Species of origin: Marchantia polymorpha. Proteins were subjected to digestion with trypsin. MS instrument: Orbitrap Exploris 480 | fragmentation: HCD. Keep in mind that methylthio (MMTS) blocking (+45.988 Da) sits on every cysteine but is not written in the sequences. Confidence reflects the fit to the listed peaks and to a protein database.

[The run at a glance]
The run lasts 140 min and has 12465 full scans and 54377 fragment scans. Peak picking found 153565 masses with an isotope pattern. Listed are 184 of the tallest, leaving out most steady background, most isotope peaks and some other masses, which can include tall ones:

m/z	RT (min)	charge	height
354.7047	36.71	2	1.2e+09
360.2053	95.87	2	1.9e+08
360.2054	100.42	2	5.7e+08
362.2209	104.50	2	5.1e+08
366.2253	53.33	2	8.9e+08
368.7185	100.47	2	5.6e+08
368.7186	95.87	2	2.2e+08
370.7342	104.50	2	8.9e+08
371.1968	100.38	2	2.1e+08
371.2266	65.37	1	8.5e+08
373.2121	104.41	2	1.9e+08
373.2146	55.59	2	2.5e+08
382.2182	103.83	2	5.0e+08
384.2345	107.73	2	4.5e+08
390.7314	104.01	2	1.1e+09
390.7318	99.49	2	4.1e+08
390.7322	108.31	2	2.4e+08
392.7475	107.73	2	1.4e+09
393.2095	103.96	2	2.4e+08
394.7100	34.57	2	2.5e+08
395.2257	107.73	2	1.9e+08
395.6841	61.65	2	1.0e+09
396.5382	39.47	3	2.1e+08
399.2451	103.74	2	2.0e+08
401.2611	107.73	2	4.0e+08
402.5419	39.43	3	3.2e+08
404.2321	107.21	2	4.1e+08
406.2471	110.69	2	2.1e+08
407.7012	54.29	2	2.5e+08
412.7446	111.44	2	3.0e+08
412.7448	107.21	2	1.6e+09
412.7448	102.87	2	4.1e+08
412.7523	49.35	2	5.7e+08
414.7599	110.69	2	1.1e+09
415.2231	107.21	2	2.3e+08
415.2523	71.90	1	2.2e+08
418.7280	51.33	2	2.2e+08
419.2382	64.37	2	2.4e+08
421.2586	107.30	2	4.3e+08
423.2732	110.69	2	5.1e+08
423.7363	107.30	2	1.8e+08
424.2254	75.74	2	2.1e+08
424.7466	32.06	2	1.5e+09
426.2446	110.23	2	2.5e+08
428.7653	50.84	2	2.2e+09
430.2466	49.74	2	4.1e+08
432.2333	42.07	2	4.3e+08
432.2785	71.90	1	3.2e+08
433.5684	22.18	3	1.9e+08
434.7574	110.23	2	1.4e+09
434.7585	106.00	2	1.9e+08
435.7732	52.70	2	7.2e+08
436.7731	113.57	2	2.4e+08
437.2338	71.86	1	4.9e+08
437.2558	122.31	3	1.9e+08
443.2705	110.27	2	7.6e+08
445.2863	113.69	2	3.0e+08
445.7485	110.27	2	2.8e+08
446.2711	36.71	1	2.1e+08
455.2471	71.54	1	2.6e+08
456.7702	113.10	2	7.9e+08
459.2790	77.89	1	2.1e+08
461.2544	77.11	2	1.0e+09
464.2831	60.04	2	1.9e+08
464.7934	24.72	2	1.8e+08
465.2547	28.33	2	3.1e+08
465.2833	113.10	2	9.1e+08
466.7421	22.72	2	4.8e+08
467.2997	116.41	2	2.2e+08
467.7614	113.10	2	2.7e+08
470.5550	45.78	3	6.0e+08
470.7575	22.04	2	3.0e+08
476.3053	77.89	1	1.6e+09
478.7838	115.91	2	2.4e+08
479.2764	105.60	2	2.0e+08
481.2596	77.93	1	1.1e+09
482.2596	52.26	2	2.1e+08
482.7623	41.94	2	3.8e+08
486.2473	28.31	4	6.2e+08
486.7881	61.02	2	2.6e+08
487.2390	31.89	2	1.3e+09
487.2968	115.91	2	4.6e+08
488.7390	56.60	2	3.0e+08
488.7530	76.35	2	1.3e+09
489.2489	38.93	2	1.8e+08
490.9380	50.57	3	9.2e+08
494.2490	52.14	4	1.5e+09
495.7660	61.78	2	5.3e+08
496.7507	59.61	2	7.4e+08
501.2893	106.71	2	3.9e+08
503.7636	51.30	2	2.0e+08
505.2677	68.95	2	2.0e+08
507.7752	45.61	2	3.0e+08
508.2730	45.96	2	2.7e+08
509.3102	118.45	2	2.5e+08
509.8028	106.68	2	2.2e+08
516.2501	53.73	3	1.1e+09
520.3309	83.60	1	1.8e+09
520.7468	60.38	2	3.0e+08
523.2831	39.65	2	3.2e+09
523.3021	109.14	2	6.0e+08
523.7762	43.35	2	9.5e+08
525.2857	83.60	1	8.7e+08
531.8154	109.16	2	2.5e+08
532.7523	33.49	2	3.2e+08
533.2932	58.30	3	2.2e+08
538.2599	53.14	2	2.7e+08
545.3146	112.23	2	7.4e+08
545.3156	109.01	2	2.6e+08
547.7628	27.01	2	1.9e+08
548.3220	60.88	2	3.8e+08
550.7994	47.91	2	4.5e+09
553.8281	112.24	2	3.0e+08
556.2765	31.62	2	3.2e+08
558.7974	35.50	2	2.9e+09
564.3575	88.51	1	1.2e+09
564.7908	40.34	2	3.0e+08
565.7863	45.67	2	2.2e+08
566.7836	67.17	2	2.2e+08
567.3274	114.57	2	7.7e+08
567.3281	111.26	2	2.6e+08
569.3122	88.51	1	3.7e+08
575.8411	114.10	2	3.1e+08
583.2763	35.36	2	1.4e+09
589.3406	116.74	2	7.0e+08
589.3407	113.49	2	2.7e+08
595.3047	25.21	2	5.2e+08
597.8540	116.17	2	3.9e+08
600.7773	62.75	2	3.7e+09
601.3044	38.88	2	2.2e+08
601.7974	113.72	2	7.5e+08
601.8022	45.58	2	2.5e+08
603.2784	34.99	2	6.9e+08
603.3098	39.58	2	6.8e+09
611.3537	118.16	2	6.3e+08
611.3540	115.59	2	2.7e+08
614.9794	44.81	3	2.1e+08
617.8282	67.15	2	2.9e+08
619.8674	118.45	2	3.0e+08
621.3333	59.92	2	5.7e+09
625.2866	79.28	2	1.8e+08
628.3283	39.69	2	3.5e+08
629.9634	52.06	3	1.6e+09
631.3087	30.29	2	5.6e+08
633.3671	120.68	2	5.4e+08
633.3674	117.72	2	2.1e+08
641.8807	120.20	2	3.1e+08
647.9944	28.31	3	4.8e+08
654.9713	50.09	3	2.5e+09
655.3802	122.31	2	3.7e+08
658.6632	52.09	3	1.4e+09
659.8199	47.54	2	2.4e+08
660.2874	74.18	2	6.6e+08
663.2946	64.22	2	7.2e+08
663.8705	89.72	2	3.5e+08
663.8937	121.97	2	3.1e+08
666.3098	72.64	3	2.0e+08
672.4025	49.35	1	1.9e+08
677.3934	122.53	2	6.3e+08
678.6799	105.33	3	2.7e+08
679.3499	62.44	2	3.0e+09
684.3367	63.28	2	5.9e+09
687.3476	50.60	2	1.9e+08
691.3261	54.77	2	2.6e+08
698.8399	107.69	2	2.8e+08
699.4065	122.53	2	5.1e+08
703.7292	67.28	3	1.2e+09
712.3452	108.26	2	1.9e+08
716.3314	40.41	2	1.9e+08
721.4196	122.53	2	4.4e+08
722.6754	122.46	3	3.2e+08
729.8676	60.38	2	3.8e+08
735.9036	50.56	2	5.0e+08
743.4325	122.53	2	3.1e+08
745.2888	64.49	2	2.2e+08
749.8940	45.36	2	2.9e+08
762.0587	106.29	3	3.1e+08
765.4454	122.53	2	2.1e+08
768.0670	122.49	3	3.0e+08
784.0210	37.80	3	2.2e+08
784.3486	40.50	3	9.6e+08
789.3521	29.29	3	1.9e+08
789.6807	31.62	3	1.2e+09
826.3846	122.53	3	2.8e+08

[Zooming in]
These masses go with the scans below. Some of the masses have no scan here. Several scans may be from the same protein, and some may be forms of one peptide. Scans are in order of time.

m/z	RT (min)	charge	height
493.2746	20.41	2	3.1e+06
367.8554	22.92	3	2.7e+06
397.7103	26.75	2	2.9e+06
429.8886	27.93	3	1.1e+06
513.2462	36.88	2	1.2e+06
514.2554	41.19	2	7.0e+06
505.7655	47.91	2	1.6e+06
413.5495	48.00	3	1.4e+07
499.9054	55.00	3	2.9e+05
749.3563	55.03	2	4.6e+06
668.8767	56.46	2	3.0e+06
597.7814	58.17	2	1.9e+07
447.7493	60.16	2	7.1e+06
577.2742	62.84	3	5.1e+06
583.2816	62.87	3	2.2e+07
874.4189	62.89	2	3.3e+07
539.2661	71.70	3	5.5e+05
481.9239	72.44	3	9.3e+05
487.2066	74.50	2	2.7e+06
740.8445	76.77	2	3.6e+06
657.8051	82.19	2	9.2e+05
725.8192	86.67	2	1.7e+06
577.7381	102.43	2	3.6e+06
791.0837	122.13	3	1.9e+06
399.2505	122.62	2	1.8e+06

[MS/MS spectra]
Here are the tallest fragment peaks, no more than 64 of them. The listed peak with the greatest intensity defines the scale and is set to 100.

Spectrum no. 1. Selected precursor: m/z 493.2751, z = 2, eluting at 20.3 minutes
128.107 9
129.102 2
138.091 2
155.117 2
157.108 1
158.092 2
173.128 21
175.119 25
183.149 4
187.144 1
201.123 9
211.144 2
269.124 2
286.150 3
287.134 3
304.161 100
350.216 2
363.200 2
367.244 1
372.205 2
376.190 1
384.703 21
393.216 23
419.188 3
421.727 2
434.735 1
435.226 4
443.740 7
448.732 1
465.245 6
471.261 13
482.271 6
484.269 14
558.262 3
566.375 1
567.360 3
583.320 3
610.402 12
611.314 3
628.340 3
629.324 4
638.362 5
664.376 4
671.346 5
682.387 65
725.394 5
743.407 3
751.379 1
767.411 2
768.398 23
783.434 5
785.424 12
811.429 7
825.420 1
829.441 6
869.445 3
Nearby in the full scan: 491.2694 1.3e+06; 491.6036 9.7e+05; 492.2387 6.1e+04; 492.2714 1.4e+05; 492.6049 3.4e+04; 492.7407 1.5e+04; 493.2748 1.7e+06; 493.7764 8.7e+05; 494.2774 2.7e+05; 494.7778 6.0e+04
Candidate peptides: {"VTPIRDER": 0.99}
Peak labels: [(157.108, "y1-H2O"), (158.092, "y1-NH3"), (173.128, "a2"), (175.119, "y1"), (183.149, "int(PI-CO)"), (201.123, "b2"), (211.144, "int(PI)"), (286.150, "y2-H2O"), (287.134, "y2-NH3"), (304.161, "y2"), (367.244, "int(PIR)"), (384.703, "y6-NH3^2"), (393.216, "y6^2"), (419.188, "y3"), (434.735, "y7-H2O^2"), (435.226, "y7-NH3^2"), (443.740, "y7^2"), (482.271, "int(PIRD)"), (484.269, "precursor-H2O^2"), (558.262, "y4-NH3"), (567.360, "b5"), (611.314, "int(PIRDE)"), (664.376, "b6-H2O"), (671.346, "y5-NH3"), (682.387, "b6"), (767.411, "y6-H2O"), (768.398, "y6-NH3"), (783.434, "a7"), (785.424, "y6"), (811.429, "b7"), (869.445, "y7-NH3")]

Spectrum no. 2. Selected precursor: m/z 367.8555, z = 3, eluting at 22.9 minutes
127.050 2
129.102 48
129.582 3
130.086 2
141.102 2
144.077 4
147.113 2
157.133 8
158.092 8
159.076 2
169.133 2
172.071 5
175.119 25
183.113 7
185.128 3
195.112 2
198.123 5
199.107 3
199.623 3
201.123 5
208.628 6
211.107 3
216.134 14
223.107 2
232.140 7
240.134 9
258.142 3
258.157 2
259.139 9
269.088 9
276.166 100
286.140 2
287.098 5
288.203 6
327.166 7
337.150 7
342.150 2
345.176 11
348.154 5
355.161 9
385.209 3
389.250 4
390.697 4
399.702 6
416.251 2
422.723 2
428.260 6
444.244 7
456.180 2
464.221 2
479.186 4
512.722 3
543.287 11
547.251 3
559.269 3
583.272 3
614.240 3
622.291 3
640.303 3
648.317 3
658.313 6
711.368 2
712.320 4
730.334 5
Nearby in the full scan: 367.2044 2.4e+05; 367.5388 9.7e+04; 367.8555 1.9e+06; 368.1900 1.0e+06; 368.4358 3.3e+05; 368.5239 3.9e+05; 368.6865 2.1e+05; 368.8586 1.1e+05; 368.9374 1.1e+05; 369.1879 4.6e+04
Candidate peptides: {"SKEVDD(-h2o)GITR": 0.70}
Peak labels: [(129.582, "y2-H2O^2"), (158.092, "y1-NH3"), (175.119, "y1"), (198.123, "b2-H2O"), (199.107, "b2-NH3"), (216.134, "b2"), (258.157, "y2-H2O"), (259.139, "y2-NH3"), (276.166, "y2"), (327.166, "b3-H2O"), (345.176, "b3"), (348.154, "b7-H2O^2"), (389.250, "y3"), (416.251, "a4"), (428.260, "y4-H2O"), (444.244, "b4"), (464.221, "b9^2"), (543.287, "y5"), (559.269, "b5"), (640.303, "y6-H2O"), (658.313, "y6")]

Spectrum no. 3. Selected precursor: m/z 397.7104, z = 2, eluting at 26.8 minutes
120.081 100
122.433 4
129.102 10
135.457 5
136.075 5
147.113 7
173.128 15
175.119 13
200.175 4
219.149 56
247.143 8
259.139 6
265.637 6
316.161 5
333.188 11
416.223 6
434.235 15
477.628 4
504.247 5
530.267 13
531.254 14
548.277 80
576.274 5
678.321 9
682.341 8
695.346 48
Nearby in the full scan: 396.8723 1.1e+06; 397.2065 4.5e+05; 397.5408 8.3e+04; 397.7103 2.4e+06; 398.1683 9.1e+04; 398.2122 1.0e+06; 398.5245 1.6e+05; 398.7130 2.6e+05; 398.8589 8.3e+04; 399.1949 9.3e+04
Candidate peptides: {"VFNTGTR": 0.99}
Peak labels: [(120.081, "imm F"), (175.119, "y1"), (219.149, "a2"), (247.143, "b2"), (259.139, "y2-NH3"), (265.637, "y5-H2O^2"), (316.161, "y3-NH3"), (333.188, "y3"), (416.223, "y4-H2O"), (434.235, "y4"), (530.267, "y5-H2O"), (531.254, "y5-NH3"), (548.277, "y5"), (678.321, "y6-NH3"), (695.346, "y6")]

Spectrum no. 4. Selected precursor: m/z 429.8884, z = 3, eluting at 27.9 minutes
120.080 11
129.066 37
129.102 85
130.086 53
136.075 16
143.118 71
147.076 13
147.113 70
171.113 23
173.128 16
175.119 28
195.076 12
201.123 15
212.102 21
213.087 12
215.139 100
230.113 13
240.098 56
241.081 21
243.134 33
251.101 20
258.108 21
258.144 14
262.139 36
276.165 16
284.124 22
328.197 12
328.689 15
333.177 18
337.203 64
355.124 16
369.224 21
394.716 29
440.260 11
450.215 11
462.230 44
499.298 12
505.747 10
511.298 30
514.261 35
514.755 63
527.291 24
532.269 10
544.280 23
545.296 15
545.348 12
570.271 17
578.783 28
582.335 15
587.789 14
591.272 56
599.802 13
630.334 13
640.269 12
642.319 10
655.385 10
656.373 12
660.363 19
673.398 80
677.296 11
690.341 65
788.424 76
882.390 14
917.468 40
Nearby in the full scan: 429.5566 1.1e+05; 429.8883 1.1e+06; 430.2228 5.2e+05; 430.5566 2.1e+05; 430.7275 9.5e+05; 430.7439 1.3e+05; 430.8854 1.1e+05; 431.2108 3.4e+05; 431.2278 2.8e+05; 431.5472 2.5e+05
Candidate peptides: {"LEQEN(deam)QRLEK": 0.99}
Peak labels: [(129.102, "y1-H2O"), (130.086, "y1-NH3"), (147.113, "y1"), (215.139, "a2"), (230.113, "int(EQ-CO)"), (240.098, "int(EQ-H2O)"), (243.134, "b2"), (258.108, "int(EQ)"), (258.144, "y2-H2O"), (328.197, "y5-H2O^2"), (328.689, "y5-NH3^2"), (337.203, "y5^2"), (394.716, "y6^2"), (450.215, "b7^2"), (514.261, "y8-H2O^2"), (514.755, "y8-NH3^2"), (527.291, "int(QRLE)"), (578.783, "y9-H2O^2"), (587.789, "y9^2"), (655.385, "y5-H2O"), (656.373, "y5-NH3"), (673.398, "y5"), (788.424, "y6"), (882.390, "b7-NH3"), (917.468, "y7")]

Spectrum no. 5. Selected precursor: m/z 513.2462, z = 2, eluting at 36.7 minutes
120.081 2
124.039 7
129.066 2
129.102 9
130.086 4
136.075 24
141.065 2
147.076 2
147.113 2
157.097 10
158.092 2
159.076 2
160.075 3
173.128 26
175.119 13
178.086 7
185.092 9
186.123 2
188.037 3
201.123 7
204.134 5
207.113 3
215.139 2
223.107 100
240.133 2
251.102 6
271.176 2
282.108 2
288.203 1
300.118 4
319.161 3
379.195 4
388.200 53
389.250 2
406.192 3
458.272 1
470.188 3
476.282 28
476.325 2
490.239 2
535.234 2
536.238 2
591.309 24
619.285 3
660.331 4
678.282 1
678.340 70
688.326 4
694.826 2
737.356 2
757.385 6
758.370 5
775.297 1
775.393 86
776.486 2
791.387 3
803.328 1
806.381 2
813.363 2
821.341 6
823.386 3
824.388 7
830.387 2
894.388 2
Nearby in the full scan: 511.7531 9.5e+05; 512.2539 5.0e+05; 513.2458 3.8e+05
Candidate peptides: {"SYPSDSTIR": 0.99}
Peak labels: [(136.075, "imm Y"), (157.097, "int(PS-CO)"), (158.092, "y1-NH3"), (175.119, "y1"), (185.092, "int(PS)"), (215.139, "int(TI)"), (223.107, "a2"), (251.102, "b2"), (271.176, "y2-NH3"), (282.108, "int(PSD-H2O)"), (288.203, "y2"), (300.118, "int(PSD)"), (379.195, "y7-H2O^2"), (388.200, "y7^2"), (389.250, "y3"), (458.272, "y4-H2O"), (476.282, "y4"), (591.309, "y5"), (660.331, "y6-H2O"), (678.340, "y6"), (757.385, "y7-H2O"), (758.370, "y7-NH3"), (775.393, "y7")]

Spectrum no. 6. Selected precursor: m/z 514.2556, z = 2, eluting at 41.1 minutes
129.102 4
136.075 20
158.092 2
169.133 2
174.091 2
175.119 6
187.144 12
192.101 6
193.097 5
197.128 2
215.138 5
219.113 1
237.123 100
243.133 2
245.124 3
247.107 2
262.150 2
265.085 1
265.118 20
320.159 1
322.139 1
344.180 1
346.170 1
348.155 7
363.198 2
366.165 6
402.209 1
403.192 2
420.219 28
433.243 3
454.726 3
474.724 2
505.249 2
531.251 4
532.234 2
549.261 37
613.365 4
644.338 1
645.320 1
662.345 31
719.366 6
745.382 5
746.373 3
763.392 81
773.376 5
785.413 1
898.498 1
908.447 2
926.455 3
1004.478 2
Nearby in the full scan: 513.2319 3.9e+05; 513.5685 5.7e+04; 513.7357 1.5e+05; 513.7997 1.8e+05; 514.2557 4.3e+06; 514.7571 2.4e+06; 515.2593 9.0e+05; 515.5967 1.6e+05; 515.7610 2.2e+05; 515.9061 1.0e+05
Candidate peptides: {"TYTLEGTSR": 0.99}
Peak labels: [(136.075, "imm Y"), (158.092, "y1-NH3"), (175.119, "y1"), (187.144, "int(TL-CO)"), (197.128, "int(TL-H2O)"), (215.138, "int(TL)"), (237.123, "a2"), (243.133, "int(LE)"), (245.124, "y2-NH3"), (247.107, "b2-H2O"), (262.150, "y2"), (265.118, "b2"), (344.180, "int(TLE)"), (346.170, "y3-NH3"), (348.155, "b3-H2O"), (363.198, "y3"), (366.165, "b3"), (402.209, "y4-H2O"), (403.192, "y4-NH3"), (420.219, "y4"), (454.726, "y8-H2O^2"), (505.249, "precursor-H2O^2"), (531.251, "y5-H2O"), (532.234, "y5-NH3"), (549.261, "y5"), (644.338, "y6-H2O"), (645.320, "y6-NH3"), (662.345, "y6"), (745.382, "y7-H2O"), (746.373, "y7-NH3"), (763.392, "y7"), (908.447, "y8-H2O"), (926.455, "y8")]

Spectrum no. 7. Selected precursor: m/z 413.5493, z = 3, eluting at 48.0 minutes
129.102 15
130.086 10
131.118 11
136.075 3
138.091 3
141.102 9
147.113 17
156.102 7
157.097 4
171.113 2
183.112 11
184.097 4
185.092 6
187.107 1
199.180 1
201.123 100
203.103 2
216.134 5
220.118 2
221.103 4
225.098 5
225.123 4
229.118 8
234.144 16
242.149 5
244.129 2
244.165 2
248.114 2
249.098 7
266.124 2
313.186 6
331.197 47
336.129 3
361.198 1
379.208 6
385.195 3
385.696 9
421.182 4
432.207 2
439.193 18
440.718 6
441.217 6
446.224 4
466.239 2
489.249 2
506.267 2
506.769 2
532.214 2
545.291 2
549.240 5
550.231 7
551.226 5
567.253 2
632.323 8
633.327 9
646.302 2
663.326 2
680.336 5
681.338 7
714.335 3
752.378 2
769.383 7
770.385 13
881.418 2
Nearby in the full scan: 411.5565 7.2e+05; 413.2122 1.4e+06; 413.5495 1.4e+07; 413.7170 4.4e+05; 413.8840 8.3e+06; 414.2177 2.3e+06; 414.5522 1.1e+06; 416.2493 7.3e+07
Candidate peptides: {"DLLQHSVDPSK": 0.99}
Peak labels: [(129.102, "y1-H2O"), (130.086, "y1-NH3"), (147.113, "y1"), (157.097, "y3-H2O^2"), (185.092, "int(PS)"), (187.107, "int(SV)"), (201.123, "a2"), (216.134, "y2-H2O"), (225.098, "int(HS)"), (229.118, "b2"), (234.144, "y2"), (242.149, "int(LQ)"), (266.124, "int(QH)"), (313.186, "y3-H2O"), (331.197, "y3"), (379.208, "int(LQH)"), (385.195, "y7^2"), (439.193, "int(HSVD)"), (446.224, "y4"), (466.239, "int(LQHS)"), (545.291, "y5"), (632.323, "y6"), (769.383, "y7")]

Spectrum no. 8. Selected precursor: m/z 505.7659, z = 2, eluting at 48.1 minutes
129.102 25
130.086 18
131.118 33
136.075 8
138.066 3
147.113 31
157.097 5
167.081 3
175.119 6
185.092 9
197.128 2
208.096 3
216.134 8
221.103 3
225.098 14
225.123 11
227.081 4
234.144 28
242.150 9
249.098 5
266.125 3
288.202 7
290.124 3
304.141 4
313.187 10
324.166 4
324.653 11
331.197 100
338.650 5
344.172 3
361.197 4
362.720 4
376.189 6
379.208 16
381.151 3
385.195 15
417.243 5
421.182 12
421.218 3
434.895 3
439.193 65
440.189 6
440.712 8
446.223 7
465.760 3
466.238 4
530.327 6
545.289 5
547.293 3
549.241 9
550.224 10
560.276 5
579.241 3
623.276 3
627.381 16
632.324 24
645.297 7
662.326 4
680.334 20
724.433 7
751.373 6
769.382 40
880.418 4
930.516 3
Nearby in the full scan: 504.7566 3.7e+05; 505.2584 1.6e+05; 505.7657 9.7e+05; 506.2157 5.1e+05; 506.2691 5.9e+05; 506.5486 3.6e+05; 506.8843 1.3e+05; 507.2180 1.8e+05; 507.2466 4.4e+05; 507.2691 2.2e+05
Relative to scan 7, the neutral mass is about 228.11 Da lighter. Shared peaks include that scan's y1, y2, y3, y4, y5, y6, y7 and y7^2.
Candidate peptides: {"LQHSVDPSK": 0.99}
Peak labels: [(129.102, "y1-H2O"), (130.086, "y1-NH3"), (147.113, "y1"), (157.097, "int(PS-CO)"), (167.081, "int(PS-H2O)"), (185.092, "int(PS)"), (216.134, "y2-H2O"), (225.098, "int(HS)"), (225.123, "b2-NH3"), (234.144, "y2"), (242.150, "b2"), (266.125, "int(QH)"), (313.187, "y3-H2O"), (324.166, "int(HSV)"), (331.197, "y3"), (361.197, "b3-H2O"), (376.189, "y7-H2O^2"), (379.208, "b3"), (385.195, "y7^2"), (439.193, "int(HSVD)"), (440.712, "y8-NH3^2"), (446.223, "y4"), (466.238, "b4"), (545.289, "y5"), (547.293, "b5-H2O"), (632.324, "y6"), (662.326, "b6-H2O"), (680.334, "b6"), (751.373, "y7-H2O"), (769.382, "y7"), (880.418, "y8-NH3")]

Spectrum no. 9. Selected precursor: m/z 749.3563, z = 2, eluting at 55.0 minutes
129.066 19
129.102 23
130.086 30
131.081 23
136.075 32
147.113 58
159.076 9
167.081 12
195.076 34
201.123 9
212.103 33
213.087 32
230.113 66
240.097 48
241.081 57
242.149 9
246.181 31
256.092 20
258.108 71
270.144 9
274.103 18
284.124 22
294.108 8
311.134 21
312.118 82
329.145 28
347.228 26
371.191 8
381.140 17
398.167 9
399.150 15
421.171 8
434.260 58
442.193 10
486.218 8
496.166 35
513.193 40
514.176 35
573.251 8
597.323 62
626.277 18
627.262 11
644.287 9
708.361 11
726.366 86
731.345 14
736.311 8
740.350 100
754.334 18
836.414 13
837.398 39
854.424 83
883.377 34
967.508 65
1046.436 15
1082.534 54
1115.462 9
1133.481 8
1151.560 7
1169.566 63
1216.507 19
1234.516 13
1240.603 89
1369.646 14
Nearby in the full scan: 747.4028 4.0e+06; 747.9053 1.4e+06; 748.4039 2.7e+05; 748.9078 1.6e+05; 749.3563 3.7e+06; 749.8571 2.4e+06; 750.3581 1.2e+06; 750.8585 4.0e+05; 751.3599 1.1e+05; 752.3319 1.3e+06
Candidate peptides: {"QEASDLQEYSTVK": 0.99}
Peak labels: [(129.102, "y1-H2O"), (130.086, "y1-NH3"), (131.081, "int(AS-CO)"), (136.075, "imm Y"), (147.113, "y1"), (159.076, "int(AS)"), (201.123, "int(TV)"), (230.113, "a2"), (240.097, "b2-H2O"), (241.081, "b2-NH3"), (242.149, "int(LQ)"), (246.181, "y2"), (256.092, "int(ASD-H2O)"), (258.108, "b2"), (274.103, "int(ASD)"), (311.134, "b3-H2O"), (312.118, "b3-NH3"), (329.145, "b3"), (347.228, "y3"), (371.191, "int(LQE)"), (398.167, "b4-H2O"), (399.150, "b4-NH3"), (421.171, "int(QEY)"), (434.260, "y4"), (486.218, "int(DLQE)"), (513.193, "b5-H2O"), (514.176, "b5-NH3"), (597.323, "y5"), (626.277, "b6-H2O"), (627.262, "b6-NH3"), (644.287, "b6"), (708.361, "y6-H2O"), (726.366, "y6"), (740.350, "precursor-H2O^2"), (754.334, "b7-H2O"), (836.414, "y7-H2O"), (837.398, "y7-NH3"), (854.424, "y7"), (883.377, "b8-H2O"), (967.508, "y8"), (1046.436, "b9-H2O"), (1082.534, "y9"), (1133.481, "b10-H2O"), (1151.560, "y10-H2O"), (1169.566, "y10"), (1234.516, "b11-H2O"), (1240.603, "y11"), (1369.646, "y12")]

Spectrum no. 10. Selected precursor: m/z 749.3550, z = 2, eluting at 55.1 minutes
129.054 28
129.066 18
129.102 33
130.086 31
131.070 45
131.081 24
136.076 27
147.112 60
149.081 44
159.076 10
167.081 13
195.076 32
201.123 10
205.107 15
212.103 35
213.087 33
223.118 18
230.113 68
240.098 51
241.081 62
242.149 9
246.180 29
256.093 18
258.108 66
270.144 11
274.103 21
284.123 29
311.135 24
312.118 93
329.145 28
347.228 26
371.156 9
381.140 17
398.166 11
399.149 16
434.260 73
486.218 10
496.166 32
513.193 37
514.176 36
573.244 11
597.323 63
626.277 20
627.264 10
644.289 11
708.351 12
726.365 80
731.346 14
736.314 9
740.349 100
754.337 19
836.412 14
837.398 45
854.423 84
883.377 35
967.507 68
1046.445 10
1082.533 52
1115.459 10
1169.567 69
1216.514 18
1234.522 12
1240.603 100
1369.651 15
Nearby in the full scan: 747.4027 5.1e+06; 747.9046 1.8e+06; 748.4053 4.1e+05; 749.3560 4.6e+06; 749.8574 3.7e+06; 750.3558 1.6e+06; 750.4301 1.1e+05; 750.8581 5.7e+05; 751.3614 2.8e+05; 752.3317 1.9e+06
The same precursor as scan 9 and at about the same time. Recurring here: that scan's y5, y6, y7, y8, y9, y10, y11 and y12.
Candidate peptides: {"QEASDLQEYSTVK": 0.99}
Peak labels: [(129.102, "y1-H2O"), (130.086, "y1-NH3"), (131.081, "int(AS-CO)"), (136.076, "imm Y"), (147.112, "y1"), (159.076, "int(AS)"), (201.123, "int(TV)"), (230.113, "a2"), (240.098, "b2-H2O"), (241.081, "b2-NH3"), (242.149, "int(LQ)"), (246.180, "y2"), (256.093, "int(ASD-H2O)"), (258.108, "b2"), (274.103, "int(ASD)"), (311.135, "b3-H2O"), (312.118, "b3-NH3"), (329.145, "b3"), (347.228, "y3"), (398.166, "b4-H2O"), (399.149, "b4-NH3"), (434.260, "y4"), (486.218, "int(DLQE)"), (513.193, "b5-H2O"), (514.176, "b5-NH3"), (597.323, "y5"), (626.277, "b6-H2O"), (627.264, "b6-NH3"), (644.289, "b6"), (708.351, "y6-H2O"), (726.365, "y6"), (740.349, "precursor-H2O^2"), (754.337, "b7-H2O"), (836.412, "y7-H2O"), (837.398, "y7-NH3"), (854.423, "y7"), (883.377, "b8-H2O"), (967.507, "y8"), (1046.445, "b9-H2O"), (1082.533, "y9"), (1169.567, "y10"), (1234.522, "b11-H2O"), (1240.603, "y11"), (1369.651, "y12")]

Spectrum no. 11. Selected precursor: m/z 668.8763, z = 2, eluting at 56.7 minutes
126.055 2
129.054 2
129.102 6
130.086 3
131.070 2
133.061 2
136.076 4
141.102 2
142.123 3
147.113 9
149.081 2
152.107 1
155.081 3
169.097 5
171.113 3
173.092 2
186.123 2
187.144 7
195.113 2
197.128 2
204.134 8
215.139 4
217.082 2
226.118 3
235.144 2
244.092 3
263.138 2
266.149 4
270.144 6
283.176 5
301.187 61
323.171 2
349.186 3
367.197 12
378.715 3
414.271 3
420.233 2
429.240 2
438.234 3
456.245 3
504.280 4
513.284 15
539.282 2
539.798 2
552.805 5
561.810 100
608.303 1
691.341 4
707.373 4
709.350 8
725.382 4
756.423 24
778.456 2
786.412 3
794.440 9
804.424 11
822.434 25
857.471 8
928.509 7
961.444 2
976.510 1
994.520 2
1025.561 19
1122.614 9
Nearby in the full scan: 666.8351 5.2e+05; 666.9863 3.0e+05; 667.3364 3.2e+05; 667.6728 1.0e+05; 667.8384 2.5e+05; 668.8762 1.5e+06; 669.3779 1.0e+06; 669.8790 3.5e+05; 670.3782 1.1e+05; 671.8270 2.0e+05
Candidate peptides: {"LTPPATPGSTLPGK": 0.99}
Peak labels: [(129.102, "y1-H2O"), (130.086, "y1-NH3"), (141.102, "int(PA-CO)"), (147.113, "y1"), (155.081, "int(PG)"), (169.097, "int(PA)"), (173.092, "int(AT)"), (186.123, "y2-H2O"), (187.144, "a2"), (195.113, "int(PP)"), (197.128, "b2-H2O"), (204.134, "y2"), (215.139, "b2"), (266.149, "int(PPA)"), (270.144, "int(PAT)"), (283.176, "y3-H2O"), (301.187, "y3"), (367.197, "int(TPPA)"), (378.715, "y8^2"), (414.271, "y4"), (420.233, "y9-H2O^2"), (429.240, "y9^2"), (456.245, "y10-NH3^2"), (504.280, "y11-H2O^2"), (513.284, "y11^2"), (552.805, "y12-H2O^2"), (561.810, "y12^2"), (756.423, "y8"), (794.440, "a9"), (804.424, "b9-H2O"), (822.434, "b9"), (857.471, "y9"), (928.509, "y10"), (1025.561, "y11"), (1122.614, "y12")]

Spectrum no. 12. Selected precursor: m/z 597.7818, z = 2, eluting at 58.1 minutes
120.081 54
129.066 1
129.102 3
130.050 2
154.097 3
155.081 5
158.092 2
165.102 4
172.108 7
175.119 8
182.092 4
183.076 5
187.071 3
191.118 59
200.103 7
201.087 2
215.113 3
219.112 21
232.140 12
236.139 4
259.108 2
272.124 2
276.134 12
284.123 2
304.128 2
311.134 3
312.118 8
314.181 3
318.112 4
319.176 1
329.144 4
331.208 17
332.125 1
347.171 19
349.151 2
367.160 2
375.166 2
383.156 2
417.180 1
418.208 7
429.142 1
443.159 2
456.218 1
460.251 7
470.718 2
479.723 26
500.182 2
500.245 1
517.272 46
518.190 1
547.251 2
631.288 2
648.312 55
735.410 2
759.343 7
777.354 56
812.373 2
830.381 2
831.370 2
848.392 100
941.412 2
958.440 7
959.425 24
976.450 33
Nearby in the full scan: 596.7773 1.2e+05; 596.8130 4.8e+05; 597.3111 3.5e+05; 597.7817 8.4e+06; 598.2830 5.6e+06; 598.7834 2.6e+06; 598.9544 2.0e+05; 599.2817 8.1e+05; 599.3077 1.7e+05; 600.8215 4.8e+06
Candidate peptides: {"AFQAEMGEVGR": 0.99}
Peak labels: [(120.081, "imm F"), (158.092, "y1-NH3"), (172.108, "int(QA-CO)"), (175.119, "y1"), (183.076, "int(AE-H2O)"), (187.071, "int(GE)"), (191.118, "a2"), (200.103, "int(QA)"), (201.087, "int(AE)"), (215.113, "y2-NH3"), (219.112, "b2"), (232.140, "y2"), (276.134, "int(FQ)"), (311.134, "int(QAE-H2O)"), (314.181, "y3-NH3"), (318.112, "int(EMG)"), (319.176, "a3"), (329.144, "int(QAE)"), (331.208, "y3"), (332.125, "int(AEM)"), (347.171, "b3"), (417.180, "int(MGEV)"), (418.208, "b4"), (460.251, "y4"), (479.723, "y9-H2O^2"), (500.245, "y5-NH3"), (517.272, "y5"), (547.251, "b5"), (631.288, "y6-NH3"), (648.312, "y6"), (759.343, "y7-H2O"), (777.354, "y7"), (830.381, "y8-H2O"), (831.370, "y8-NH3"), (848.392, "y8"), (958.440, "y9-H2O"), (959.425, "y9-NH3"), (976.450, "y9")]

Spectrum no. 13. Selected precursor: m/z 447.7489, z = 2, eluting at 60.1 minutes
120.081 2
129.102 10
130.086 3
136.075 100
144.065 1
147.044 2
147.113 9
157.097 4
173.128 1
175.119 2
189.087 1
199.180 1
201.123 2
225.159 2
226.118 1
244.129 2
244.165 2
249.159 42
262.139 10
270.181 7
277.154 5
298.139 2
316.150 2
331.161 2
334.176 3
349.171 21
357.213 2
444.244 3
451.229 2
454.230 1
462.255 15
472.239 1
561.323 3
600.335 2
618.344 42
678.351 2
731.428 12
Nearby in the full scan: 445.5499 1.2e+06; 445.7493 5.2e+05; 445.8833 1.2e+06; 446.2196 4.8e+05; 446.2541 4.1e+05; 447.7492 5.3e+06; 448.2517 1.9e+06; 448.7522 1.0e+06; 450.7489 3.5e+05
Candidate peptides: {"YLGVLSDK": 0.99}
Peak labels: [(129.102, "y1-H2O"), (130.086, "y1-NH3"), (136.075, "imm Y"), (147.113, "y1"), (157.097, "int(GV)"), (173.128, "int(LS-CO)"), (201.123, "int(LS)"), (244.129, "y2-H2O"), (249.159, "a2"), (262.139, "y2"), (270.181, "int(LGV)"), (277.154, "b2"), (298.139, "int(LSD-H2O)"), (316.150, "int(LSD)"), (331.161, "y3-H2O"), (334.176, "b3"), (349.171, "y3"), (357.213, "y7-H2O^2"), (444.244, "y4-H2O"), (462.255, "y4"), (561.323, "y5"), (600.335, "y6-H2O"), (618.344, "y6"), (731.428, "y7")]

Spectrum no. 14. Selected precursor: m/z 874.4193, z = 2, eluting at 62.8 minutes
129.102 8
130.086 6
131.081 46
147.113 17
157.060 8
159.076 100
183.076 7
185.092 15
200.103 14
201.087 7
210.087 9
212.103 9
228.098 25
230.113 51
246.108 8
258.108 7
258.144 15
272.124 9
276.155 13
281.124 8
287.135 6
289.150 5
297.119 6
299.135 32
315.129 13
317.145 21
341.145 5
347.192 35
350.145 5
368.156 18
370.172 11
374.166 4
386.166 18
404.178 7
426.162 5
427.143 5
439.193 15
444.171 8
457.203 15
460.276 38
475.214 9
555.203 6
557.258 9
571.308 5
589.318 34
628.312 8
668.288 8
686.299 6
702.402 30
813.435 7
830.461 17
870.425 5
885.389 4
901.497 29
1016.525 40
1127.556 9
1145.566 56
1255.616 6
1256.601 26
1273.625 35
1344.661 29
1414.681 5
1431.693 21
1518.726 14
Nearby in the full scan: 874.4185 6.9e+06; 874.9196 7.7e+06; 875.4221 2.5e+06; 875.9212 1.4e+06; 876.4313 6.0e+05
Candidate peptides: {"SAASSAQEDAQLELAEK": 0.99}
Peak labels: [(129.102, "y1-H2O"), (130.086, "y1-NH3"), (131.081, "a2"), (147.113, "y1"), (159.076, "b2"), (183.076, "int(AE-H2O)"), (200.103, "int(AQ)"), (201.087, "int(AE)"), (212.103, "b3-H2O"), (228.098, "int(ASS-H2O)"), (230.113, "b3"), (246.108, "int(ASS)"), (258.108, "int(QE)"), (258.144, "y2-H2O"), (276.155, "y2"), (287.135, "int(SAQ)"), (289.150, "a4"), (299.135, "b4-H2O"), (315.129, "int(DAQ)"), (317.145, "b4"), (347.192, "y3"), (374.166, "int(SSAQ)"), (386.166, "b5-H2O"), (404.178, "b5"), (444.171, "int(AQED)"), (457.203, "b6-H2O"), (460.276, "y4"), (475.214, "b6"), (571.308, "y5-H2O"), (589.318, "y5"), (628.312, "y11-H2O^2"), (702.402, "y6"), (813.435, "y7-NH3"), (830.461, "y7"), (901.497, "y8"), (1016.525, "y9"), (1127.556, "y10-H2O"), (1145.566, "y10"), (1255.616, "y11-H2O"), (1256.601, "y11-NH3"), (1273.625, "y11"), (1344.661, "y12"), (1431.693, "y13"), (1518.726, "y14")]

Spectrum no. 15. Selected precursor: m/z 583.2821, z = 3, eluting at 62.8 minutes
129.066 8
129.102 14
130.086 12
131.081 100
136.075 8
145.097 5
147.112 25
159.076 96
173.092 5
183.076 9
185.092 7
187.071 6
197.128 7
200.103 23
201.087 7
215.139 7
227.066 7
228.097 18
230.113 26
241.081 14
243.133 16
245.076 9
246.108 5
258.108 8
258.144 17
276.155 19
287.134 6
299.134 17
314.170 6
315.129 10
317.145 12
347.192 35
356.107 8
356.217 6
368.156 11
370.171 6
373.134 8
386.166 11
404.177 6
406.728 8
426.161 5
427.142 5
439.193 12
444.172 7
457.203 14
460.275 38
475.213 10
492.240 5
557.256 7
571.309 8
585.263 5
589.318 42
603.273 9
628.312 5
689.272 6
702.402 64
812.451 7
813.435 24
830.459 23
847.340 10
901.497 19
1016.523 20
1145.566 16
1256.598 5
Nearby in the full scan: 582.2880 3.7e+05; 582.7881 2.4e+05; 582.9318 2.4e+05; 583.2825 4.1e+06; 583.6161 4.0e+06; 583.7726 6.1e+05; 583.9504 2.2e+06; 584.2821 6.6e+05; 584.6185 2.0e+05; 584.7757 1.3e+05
Same neutral mass as scan 14, in a different charge state and at about the same time. Recurring here: that scan's y3, y4, y5, y6, y7, y8, y9 and y10.
Candidate peptides: {"SAASSAQEDAQLELAEK": 0.99}
Peak labels: [(129.102, "y1-H2O"), (130.086, "y1-NH3"), (131.081, "a2"), (147.112, "y1"), (159.076, "b2"), (173.092, "int(AE-CO)"), (183.076, "int(AE-H2O)"), (187.071, "int(DA)"), (200.103, "int(AQ)"), (201.087, "int(AE)"), (215.139, "int(LE-CO)"), (227.066, "int(ED-H2O)"), (228.097, "int(ASS-H2O)"), (230.113, "b3"), (243.133, "int(LE)"), (245.076, "int(ED)"), (246.108, "int(ASS)"), (258.108, "int(QE)"), (258.144, "y2-H2O"), (276.155, "y2"), (287.134, "int(SAQ)"), (299.134, "b4-H2O"), (314.170, "int(ELA)"), (315.129, "int(DAQ)"), (317.145, "b4"), (347.192, "y3"), (356.217, "int(LEL)"), (373.134, "int(QED)"), (386.166, "b5-H2O"), (404.177, "b5"), (406.728, "y7-H2O^2"), (444.172, "int(AQED)"), (457.203, "b6-H2O"), (460.275, "y4"), (475.213, "b6"), (571.309, "y5-H2O"), (585.263, "b7-H2O"), (589.318, "y5"), (603.273, "b7"), (628.312, "y11-H2O^2"), (702.402, "y6"), (812.451, "y7-H2O"), (813.435, "y7-NH3"), (830.459, "y7"), (847.340, "b9"), (901.497, "y8"), (1016.523, "y9"), (1145.566, "y10"), (1256.598, "y11-NH3")]

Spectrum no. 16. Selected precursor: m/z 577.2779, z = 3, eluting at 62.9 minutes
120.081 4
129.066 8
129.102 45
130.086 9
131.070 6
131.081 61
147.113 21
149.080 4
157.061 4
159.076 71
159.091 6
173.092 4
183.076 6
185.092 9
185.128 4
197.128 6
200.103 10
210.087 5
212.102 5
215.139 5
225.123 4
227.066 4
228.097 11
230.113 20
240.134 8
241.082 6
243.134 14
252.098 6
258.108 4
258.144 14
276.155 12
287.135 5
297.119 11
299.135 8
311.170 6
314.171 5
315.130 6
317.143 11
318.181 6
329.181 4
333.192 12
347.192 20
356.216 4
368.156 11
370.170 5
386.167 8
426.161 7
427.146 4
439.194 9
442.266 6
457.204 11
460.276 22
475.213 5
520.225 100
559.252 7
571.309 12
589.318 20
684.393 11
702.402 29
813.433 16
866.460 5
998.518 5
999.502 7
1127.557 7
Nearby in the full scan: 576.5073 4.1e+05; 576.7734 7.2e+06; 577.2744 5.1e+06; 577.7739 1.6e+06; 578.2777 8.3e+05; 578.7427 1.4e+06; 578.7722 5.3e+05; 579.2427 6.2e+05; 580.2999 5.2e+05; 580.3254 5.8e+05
Candidate peptides: no reliable match

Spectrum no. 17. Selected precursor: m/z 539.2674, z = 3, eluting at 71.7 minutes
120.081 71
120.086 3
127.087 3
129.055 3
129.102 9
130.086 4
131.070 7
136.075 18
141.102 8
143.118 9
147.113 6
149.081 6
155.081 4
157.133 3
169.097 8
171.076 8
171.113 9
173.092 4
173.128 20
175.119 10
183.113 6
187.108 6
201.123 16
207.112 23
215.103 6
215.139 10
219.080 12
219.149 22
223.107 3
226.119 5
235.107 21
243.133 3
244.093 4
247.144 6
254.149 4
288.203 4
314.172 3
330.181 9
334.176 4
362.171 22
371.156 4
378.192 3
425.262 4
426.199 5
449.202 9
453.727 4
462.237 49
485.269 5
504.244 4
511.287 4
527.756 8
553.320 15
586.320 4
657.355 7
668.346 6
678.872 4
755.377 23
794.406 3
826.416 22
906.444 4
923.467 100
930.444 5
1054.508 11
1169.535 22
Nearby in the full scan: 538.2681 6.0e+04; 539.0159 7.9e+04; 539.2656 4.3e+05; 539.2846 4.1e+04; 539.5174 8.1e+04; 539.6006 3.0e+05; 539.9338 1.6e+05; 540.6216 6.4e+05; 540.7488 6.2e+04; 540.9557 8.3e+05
Candidate peptides: {"ISFVDMPASDQHLR": 0.99}
Peak labels: [(120.081, "imm F"), (141.102, "int(PA-CO)"), (169.097, "int(PA)"), (173.128, "a2"), (175.119, "y1"), (183.113, "b2-H2O"), (187.108, "int(VD-CO)"), (201.123, "b2"), (207.112, "int(SF-CO)"), (215.103, "int(VD)"), (219.149, "int(FV-CO)"), (235.107, "int(SF)"), (244.093, "int(DQ)"), (247.144, "int(FV)"), (288.203, "y2"), (330.181, "b3-H2O"), (334.176, "int(SFV)"), (362.171, "int(FVD)"), (371.156, "int(PASD)"), (378.192, "y6^2"), (425.262, "y3"), (449.202, "int(SFVD)"), (453.727, "y8-NH3^2"), (462.237, "y8^2"), (527.756, "y9^2"), (553.320, "y4"), (668.346, "y5"), (755.377, "y6"), (826.416, "y7"), (906.444, "y8-NH3"), (923.467, "y8"), (930.444, "b9-H2O"), (1054.508, "y9"), (1169.535, "y10")]

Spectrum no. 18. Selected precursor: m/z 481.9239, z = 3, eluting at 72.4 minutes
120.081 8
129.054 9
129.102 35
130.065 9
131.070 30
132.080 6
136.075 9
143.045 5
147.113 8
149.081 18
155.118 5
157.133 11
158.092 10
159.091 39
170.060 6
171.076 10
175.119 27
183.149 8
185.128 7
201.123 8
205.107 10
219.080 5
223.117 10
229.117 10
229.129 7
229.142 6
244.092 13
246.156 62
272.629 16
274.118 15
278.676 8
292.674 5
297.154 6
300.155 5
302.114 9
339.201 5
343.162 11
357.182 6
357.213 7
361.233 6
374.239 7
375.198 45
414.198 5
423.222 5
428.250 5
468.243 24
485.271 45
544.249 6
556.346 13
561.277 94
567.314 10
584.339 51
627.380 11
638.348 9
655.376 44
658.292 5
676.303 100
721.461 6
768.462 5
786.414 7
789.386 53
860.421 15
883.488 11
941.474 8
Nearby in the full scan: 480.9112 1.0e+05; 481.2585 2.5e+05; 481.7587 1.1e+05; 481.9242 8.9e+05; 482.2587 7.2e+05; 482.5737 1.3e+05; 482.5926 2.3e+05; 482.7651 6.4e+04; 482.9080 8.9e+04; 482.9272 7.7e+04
Candidate peptides: {"KLDQVALDWEAR": 0.99}
Peak labels: [(157.133, "int(AL-CO)"), (158.092, "y1-NH3"), (159.091, "imm W"), (175.119, "y1"), (185.128, "int(AL)"), (201.123, "int(LD-CO)"), (229.117, "int(LD)"), (229.129, "y2-NH3"), (244.092, "int(DQ)"), (246.156, "y2"), (272.629, "y4-NH3^2"), (274.118, "int(DW-CO)"), (292.674, "b5^2"), (300.155, "int(ALD)"), (302.114, "int(DW)"), (339.201, "b3-H2O"), (343.162, "int(DQV)"), (357.213, "b3"), (375.198, "y3"), (414.198, "int(DQVA)"), (468.243, "b4-NH3"), (485.271, "b4"), (544.249, "y4-NH3"), (556.346, "a5"), (561.277, "y4"), (567.314, "b5-NH3"), (584.339, "b5"), (627.380, "a6"), (638.348, "b6-NH3"), (655.376, "b6"), (658.292, "y5-H2O"), (676.303, "y5"), (768.462, "b7"), (789.386, "y6"), (860.421, "y7"), (883.488, "b8"), (941.474, "y8-H2O")]

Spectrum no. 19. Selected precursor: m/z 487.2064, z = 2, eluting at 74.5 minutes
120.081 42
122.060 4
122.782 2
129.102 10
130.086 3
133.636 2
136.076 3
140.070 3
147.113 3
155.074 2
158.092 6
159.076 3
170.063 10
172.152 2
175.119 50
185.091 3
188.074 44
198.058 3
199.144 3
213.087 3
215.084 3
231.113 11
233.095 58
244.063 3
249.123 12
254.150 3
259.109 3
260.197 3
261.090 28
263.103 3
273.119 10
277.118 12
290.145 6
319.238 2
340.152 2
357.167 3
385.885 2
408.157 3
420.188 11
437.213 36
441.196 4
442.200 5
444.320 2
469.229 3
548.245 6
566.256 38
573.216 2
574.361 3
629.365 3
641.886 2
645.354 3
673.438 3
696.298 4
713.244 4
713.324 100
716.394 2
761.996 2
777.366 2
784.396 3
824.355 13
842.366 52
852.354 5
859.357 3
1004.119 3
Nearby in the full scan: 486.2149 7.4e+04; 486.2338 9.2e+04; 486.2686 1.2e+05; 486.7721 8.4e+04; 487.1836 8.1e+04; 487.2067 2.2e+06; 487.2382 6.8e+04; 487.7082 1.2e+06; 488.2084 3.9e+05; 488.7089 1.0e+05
Candidate peptides: {"MEFEFDR": 0.99}
Peak labels: [(120.081, "imm F"), (158.092, "y1-NH3"), (175.119, "y1"), (233.095, "a2"), (249.123, "int(EF-CO)"), (259.109, "int(EF-H2O)"), (261.090, "b2"), (263.103, "int(FD)"), (273.119, "y2-NH3"), (277.118, "int(EF)"), (290.145, "y2"), (357.167, "y5^2"), (408.157, "b3"), (420.188, "y3-NH3"), (437.213, "y3"), (548.245, "y4-H2O"), (566.256, "y4"), (696.298, "y5-NH3"), (713.324, "y5"), (824.355, "y6-H2O"), (842.366, "y6")]

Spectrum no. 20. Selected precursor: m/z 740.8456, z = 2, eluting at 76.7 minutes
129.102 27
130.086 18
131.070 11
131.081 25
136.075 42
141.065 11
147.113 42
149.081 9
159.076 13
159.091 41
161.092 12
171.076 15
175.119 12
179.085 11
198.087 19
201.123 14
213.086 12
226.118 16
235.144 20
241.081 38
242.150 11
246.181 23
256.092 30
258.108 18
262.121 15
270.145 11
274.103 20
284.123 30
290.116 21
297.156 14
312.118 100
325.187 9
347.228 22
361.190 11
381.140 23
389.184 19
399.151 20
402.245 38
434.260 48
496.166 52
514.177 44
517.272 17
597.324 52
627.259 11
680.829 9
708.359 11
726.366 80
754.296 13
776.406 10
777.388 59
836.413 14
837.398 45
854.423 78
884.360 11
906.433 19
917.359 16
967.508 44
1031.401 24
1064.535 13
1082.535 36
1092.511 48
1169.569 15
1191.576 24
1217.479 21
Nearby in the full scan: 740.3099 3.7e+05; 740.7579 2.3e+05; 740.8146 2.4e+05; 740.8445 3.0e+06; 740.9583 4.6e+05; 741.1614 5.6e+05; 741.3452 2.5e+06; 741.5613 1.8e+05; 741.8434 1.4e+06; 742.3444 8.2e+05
Against scan 10, the neutral mass is about 17.02 Da lighter. Recurring here: that scan's y3, y4, y5, y6, y7, y8, y9 and y10. Shifted by that mass: that scan's b2 to 241.081, b3 to 312.118, b6 to 627.259.
Candidate peptides: {"(pyro)-QEASDLQEYSTVK": 0.99}
Peak labels: [(129.102, "y1-H2O"), (130.086, "y1-NH3"), (131.081, "int(AS-CO)"), (136.075, "imm Y"), (141.065, "int(AS-H2O)"), (147.113, "y1"), (159.076, "int(AS)"), (201.123, "int(TV)"), (213.086, "a2"), (241.081, "b2"), (242.150, "int(LQ)"), (246.181, "y2"), (256.092, "int(ASD-H2O)"), (258.108, "int(QE)"), (274.103, "int(ASD)"), (284.123, "a3"), (312.118, "b3"), (347.228, "y3"), (381.140, "b4-H2O"), (399.151, "b4"), (434.260, "y4"), (496.166, "b5-H2O"), (514.177, "b5"), (597.324, "y5"), (627.259, "b6"), (708.359, "y6-H2O"), (726.366, "y6"), (836.413, "y7-H2O"), (837.398, "y7-NH3"), (854.423, "y7"), (884.360, "b8"), (967.508, "y8"), (1082.535, "y9"), (1169.569, "y10")]

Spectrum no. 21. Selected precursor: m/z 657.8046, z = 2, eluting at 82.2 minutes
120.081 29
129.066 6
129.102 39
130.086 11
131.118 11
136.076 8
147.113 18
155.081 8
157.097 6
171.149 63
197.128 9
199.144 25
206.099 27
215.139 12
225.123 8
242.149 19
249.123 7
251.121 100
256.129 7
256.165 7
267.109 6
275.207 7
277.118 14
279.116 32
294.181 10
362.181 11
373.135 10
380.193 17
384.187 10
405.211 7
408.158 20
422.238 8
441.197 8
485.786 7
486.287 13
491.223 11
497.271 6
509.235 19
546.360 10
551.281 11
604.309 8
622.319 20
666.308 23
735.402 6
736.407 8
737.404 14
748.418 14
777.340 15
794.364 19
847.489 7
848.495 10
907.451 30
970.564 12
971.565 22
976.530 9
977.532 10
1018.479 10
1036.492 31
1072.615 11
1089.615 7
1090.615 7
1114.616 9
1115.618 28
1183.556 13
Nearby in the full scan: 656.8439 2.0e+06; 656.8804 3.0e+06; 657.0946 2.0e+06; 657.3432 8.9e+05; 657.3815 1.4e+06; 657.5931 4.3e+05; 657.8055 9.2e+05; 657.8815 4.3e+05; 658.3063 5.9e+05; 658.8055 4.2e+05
Candidate peptides: {"MFELQDEQFK": 0.99}
Peak labels: [(120.081, "imm F"), (129.102, "y1-H2O"), (130.086, "y1-NH3"), (147.113, "y1"), (251.121, "a2"), (279.116, "b2"), (294.181, "y2"), (373.135, "int(QDE)"), (405.211, "y3-NH3"), (408.158, "b3"), (422.238, "y3"), (551.281, "y4"), (666.308, "y5"), (777.340, "y6-NH3"), (794.364, "y6"), (907.451, "y7"), (1018.479, "y8-H2O"), (1036.492, "y8"), (1183.556, "y9")]

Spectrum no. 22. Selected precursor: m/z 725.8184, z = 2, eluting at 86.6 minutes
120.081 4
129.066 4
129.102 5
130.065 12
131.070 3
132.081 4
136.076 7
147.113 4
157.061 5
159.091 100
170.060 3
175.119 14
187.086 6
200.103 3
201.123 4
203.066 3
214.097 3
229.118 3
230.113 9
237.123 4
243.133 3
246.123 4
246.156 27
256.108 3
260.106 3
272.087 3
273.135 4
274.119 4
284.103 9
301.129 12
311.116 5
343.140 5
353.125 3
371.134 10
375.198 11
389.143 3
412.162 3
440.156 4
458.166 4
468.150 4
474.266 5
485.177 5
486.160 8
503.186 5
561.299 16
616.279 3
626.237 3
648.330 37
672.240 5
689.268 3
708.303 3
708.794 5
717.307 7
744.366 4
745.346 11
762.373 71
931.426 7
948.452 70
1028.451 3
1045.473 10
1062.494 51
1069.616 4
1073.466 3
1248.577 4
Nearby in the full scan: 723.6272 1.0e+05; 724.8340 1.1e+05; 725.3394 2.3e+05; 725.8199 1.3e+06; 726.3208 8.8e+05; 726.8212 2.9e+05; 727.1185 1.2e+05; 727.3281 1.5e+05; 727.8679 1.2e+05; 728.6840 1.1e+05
Candidate peptides: {"N(deam)SWNWNSSVEAR": 0.98}
Peak labels: [(159.091, "imm W"), (175.119, "y1"), (201.123, "int(VE-CO)"), (203.066, "b2"), (229.118, "int(VE)"), (246.123, "int(SW-CO)"), (246.156, "y2"), (256.108, "int(SW-H2O)"), (273.135, "int(WN-CO)"), (274.119, "int(SW)"), (301.129, "int(WN)"), (371.134, "b3-H2O"), (375.198, "y3"), (389.143, "b3"), (474.266, "y4"), (485.177, "b4-H2O"), (486.160, "b4-NH3"), (503.186, "b4"), (561.299, "y5"), (616.279, "y10-NH3^2"), (648.330, "y6"), (672.240, "b5-NH3"), (689.268, "b5"), (717.307, "precursor-NH3^2"), (744.366, "y7-H2O"), (745.346, "y7-NH3"), (762.373, "y7"), (931.426, "y8-NH3"), (948.452, "y8"), (1045.473, "y9-NH3"), (1062.494, "y9"), (1248.577, "y10")]

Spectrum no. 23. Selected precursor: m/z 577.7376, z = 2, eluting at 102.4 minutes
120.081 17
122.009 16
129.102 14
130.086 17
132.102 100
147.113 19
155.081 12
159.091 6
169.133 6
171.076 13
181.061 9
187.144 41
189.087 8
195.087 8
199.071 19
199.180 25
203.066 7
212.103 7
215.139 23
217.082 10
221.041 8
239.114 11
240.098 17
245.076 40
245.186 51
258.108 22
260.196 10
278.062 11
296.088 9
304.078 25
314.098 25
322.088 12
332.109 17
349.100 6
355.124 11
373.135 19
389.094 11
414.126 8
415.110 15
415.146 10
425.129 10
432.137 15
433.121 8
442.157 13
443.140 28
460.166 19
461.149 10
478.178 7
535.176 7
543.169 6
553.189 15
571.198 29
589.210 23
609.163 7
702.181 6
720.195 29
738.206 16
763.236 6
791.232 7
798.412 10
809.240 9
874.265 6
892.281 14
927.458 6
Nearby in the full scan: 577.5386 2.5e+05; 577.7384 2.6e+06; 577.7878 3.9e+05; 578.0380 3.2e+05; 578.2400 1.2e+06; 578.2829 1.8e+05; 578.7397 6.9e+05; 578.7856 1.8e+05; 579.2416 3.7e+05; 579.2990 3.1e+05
Candidate peptides: {"ESDEQCATLL": 0.99}
Peak labels: [(132.102, "y1"), (189.087, "a2"), (199.071, "b2-H2O"), (217.082, "b2"), (245.186, "y2"), (304.078, "int(CAT-H2O)"), (314.098, "b3-H2O"), (322.088, "int(CAT)"), (332.109, "b3"), (349.100, "int(QCA)"), (355.124, "int(DEQ-H2O)"), (373.135, "int(DEQ)"), (443.140, "b4-H2O"), (460.166, "int(SDEQ)"), (461.149, "b4"), (571.198, "b5-H2O"), (589.210, "b5"), (720.195, "b6-H2O"), (738.206, "b6"), (791.232, "b7-H2O"), (809.240, "b7"), (892.281, "b8-H2O")]

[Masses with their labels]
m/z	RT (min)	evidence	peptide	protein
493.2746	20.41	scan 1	VTPIRDER	Kinesin motor domain-containing protein (A0A176WHD9)
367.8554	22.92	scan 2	SKEVDD(-h2o)GITR (uncertain)	Kinesin motor domain-containing protein (A0A176WHD9), if the peptide is right
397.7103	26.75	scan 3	VFNTGTR	Kinesin motor domain-containing protein (A0A176WHD9)
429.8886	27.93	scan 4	LEQEN(deam)QRLEK	Kinesin motor domain-containing protein (A0A176WHD9)
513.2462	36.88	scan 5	SYPSDSTIR	Kinesin motor domain-containing protein (A0A176WHD9)
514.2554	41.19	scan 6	TYTLEGTSR	Kinesin motor domain-containing protein (A0A176WHD9)
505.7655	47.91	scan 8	LQHSVDPSK	Kinesin motor domain-containing protein (A0A176WHD9)
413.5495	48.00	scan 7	DLLQHSVDPSK	Kinesin motor domain-containing protein (A0A176WHD9)
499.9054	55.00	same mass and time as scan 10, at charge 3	QEASDLQEYSTVK	Kinesin motor domain-containing protein (A0A176WHD9)
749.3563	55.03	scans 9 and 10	QEASDLQEYSTVK	Kinesin motor domain-containing protein (A0A176WHD9)
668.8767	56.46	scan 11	LTPPATPGSTLPGK	Kinesin motor domain-containing protein (A0A176WHD9)
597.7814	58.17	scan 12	AFQAEMGEVGR	Kinesin motor domain-containing protein (A0A176WHD9)
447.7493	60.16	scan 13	YLGVLSDK	Kinesin motor domain-containing protein (A0A176WHD9)
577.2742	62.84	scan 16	not assigned	-
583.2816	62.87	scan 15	SAASSAQEDAQLELAEK	Kinesin motor domain-containing protein (A0A176WHD9)
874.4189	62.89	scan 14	SAASSAQEDAQLELAEK	Kinesin motor domain-containing protein (A0A176WHD9)
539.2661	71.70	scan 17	ISFVDMPASDQHLR	Kinesin motor domain-containing protein (A0A176WHD9)
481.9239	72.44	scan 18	KLDQVALDWEAR	Kinesin motor domain-containing protein (A0A176WHD9)
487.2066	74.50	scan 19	MEFEFDR	Kinesin motor domain-containing protein (A0A176WHD9)
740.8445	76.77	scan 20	(pyro)-QEASDLQEYSTVK	Kinesin motor domain-containing protein (A0A176WHD9)
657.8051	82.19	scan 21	MFELQDEQFK	Kinesin motor domain-containing protein (A0A176WHD9)
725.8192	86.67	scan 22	N(deam)SWNWNSSVEAR	Kinesin motor domain-containing protein (A0A176WHD9)
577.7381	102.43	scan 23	ESDEQCATLL	Kinesin motor domain-containing protein (A0A176WHD9)
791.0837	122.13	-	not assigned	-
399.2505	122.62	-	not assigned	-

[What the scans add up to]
- Scans 1, 3, 4, 5, 6, 7, 8, 9, 10, 11, 12, 13, 14, 15, 17, 18, 19, 20, 21, 22 and 23: 18 peptides of Kinesin motor domain-containing protein (AXG93_3242s1210, A0A176WHD9). These scans cover residues 17-28, 107-119, 126-133, 136-155, 188-217, 258-266, 298-329, 347-353, 391-404, 477-493, 500-509 and 513-522 of its 1271 residues. Scan 2 may belong here too.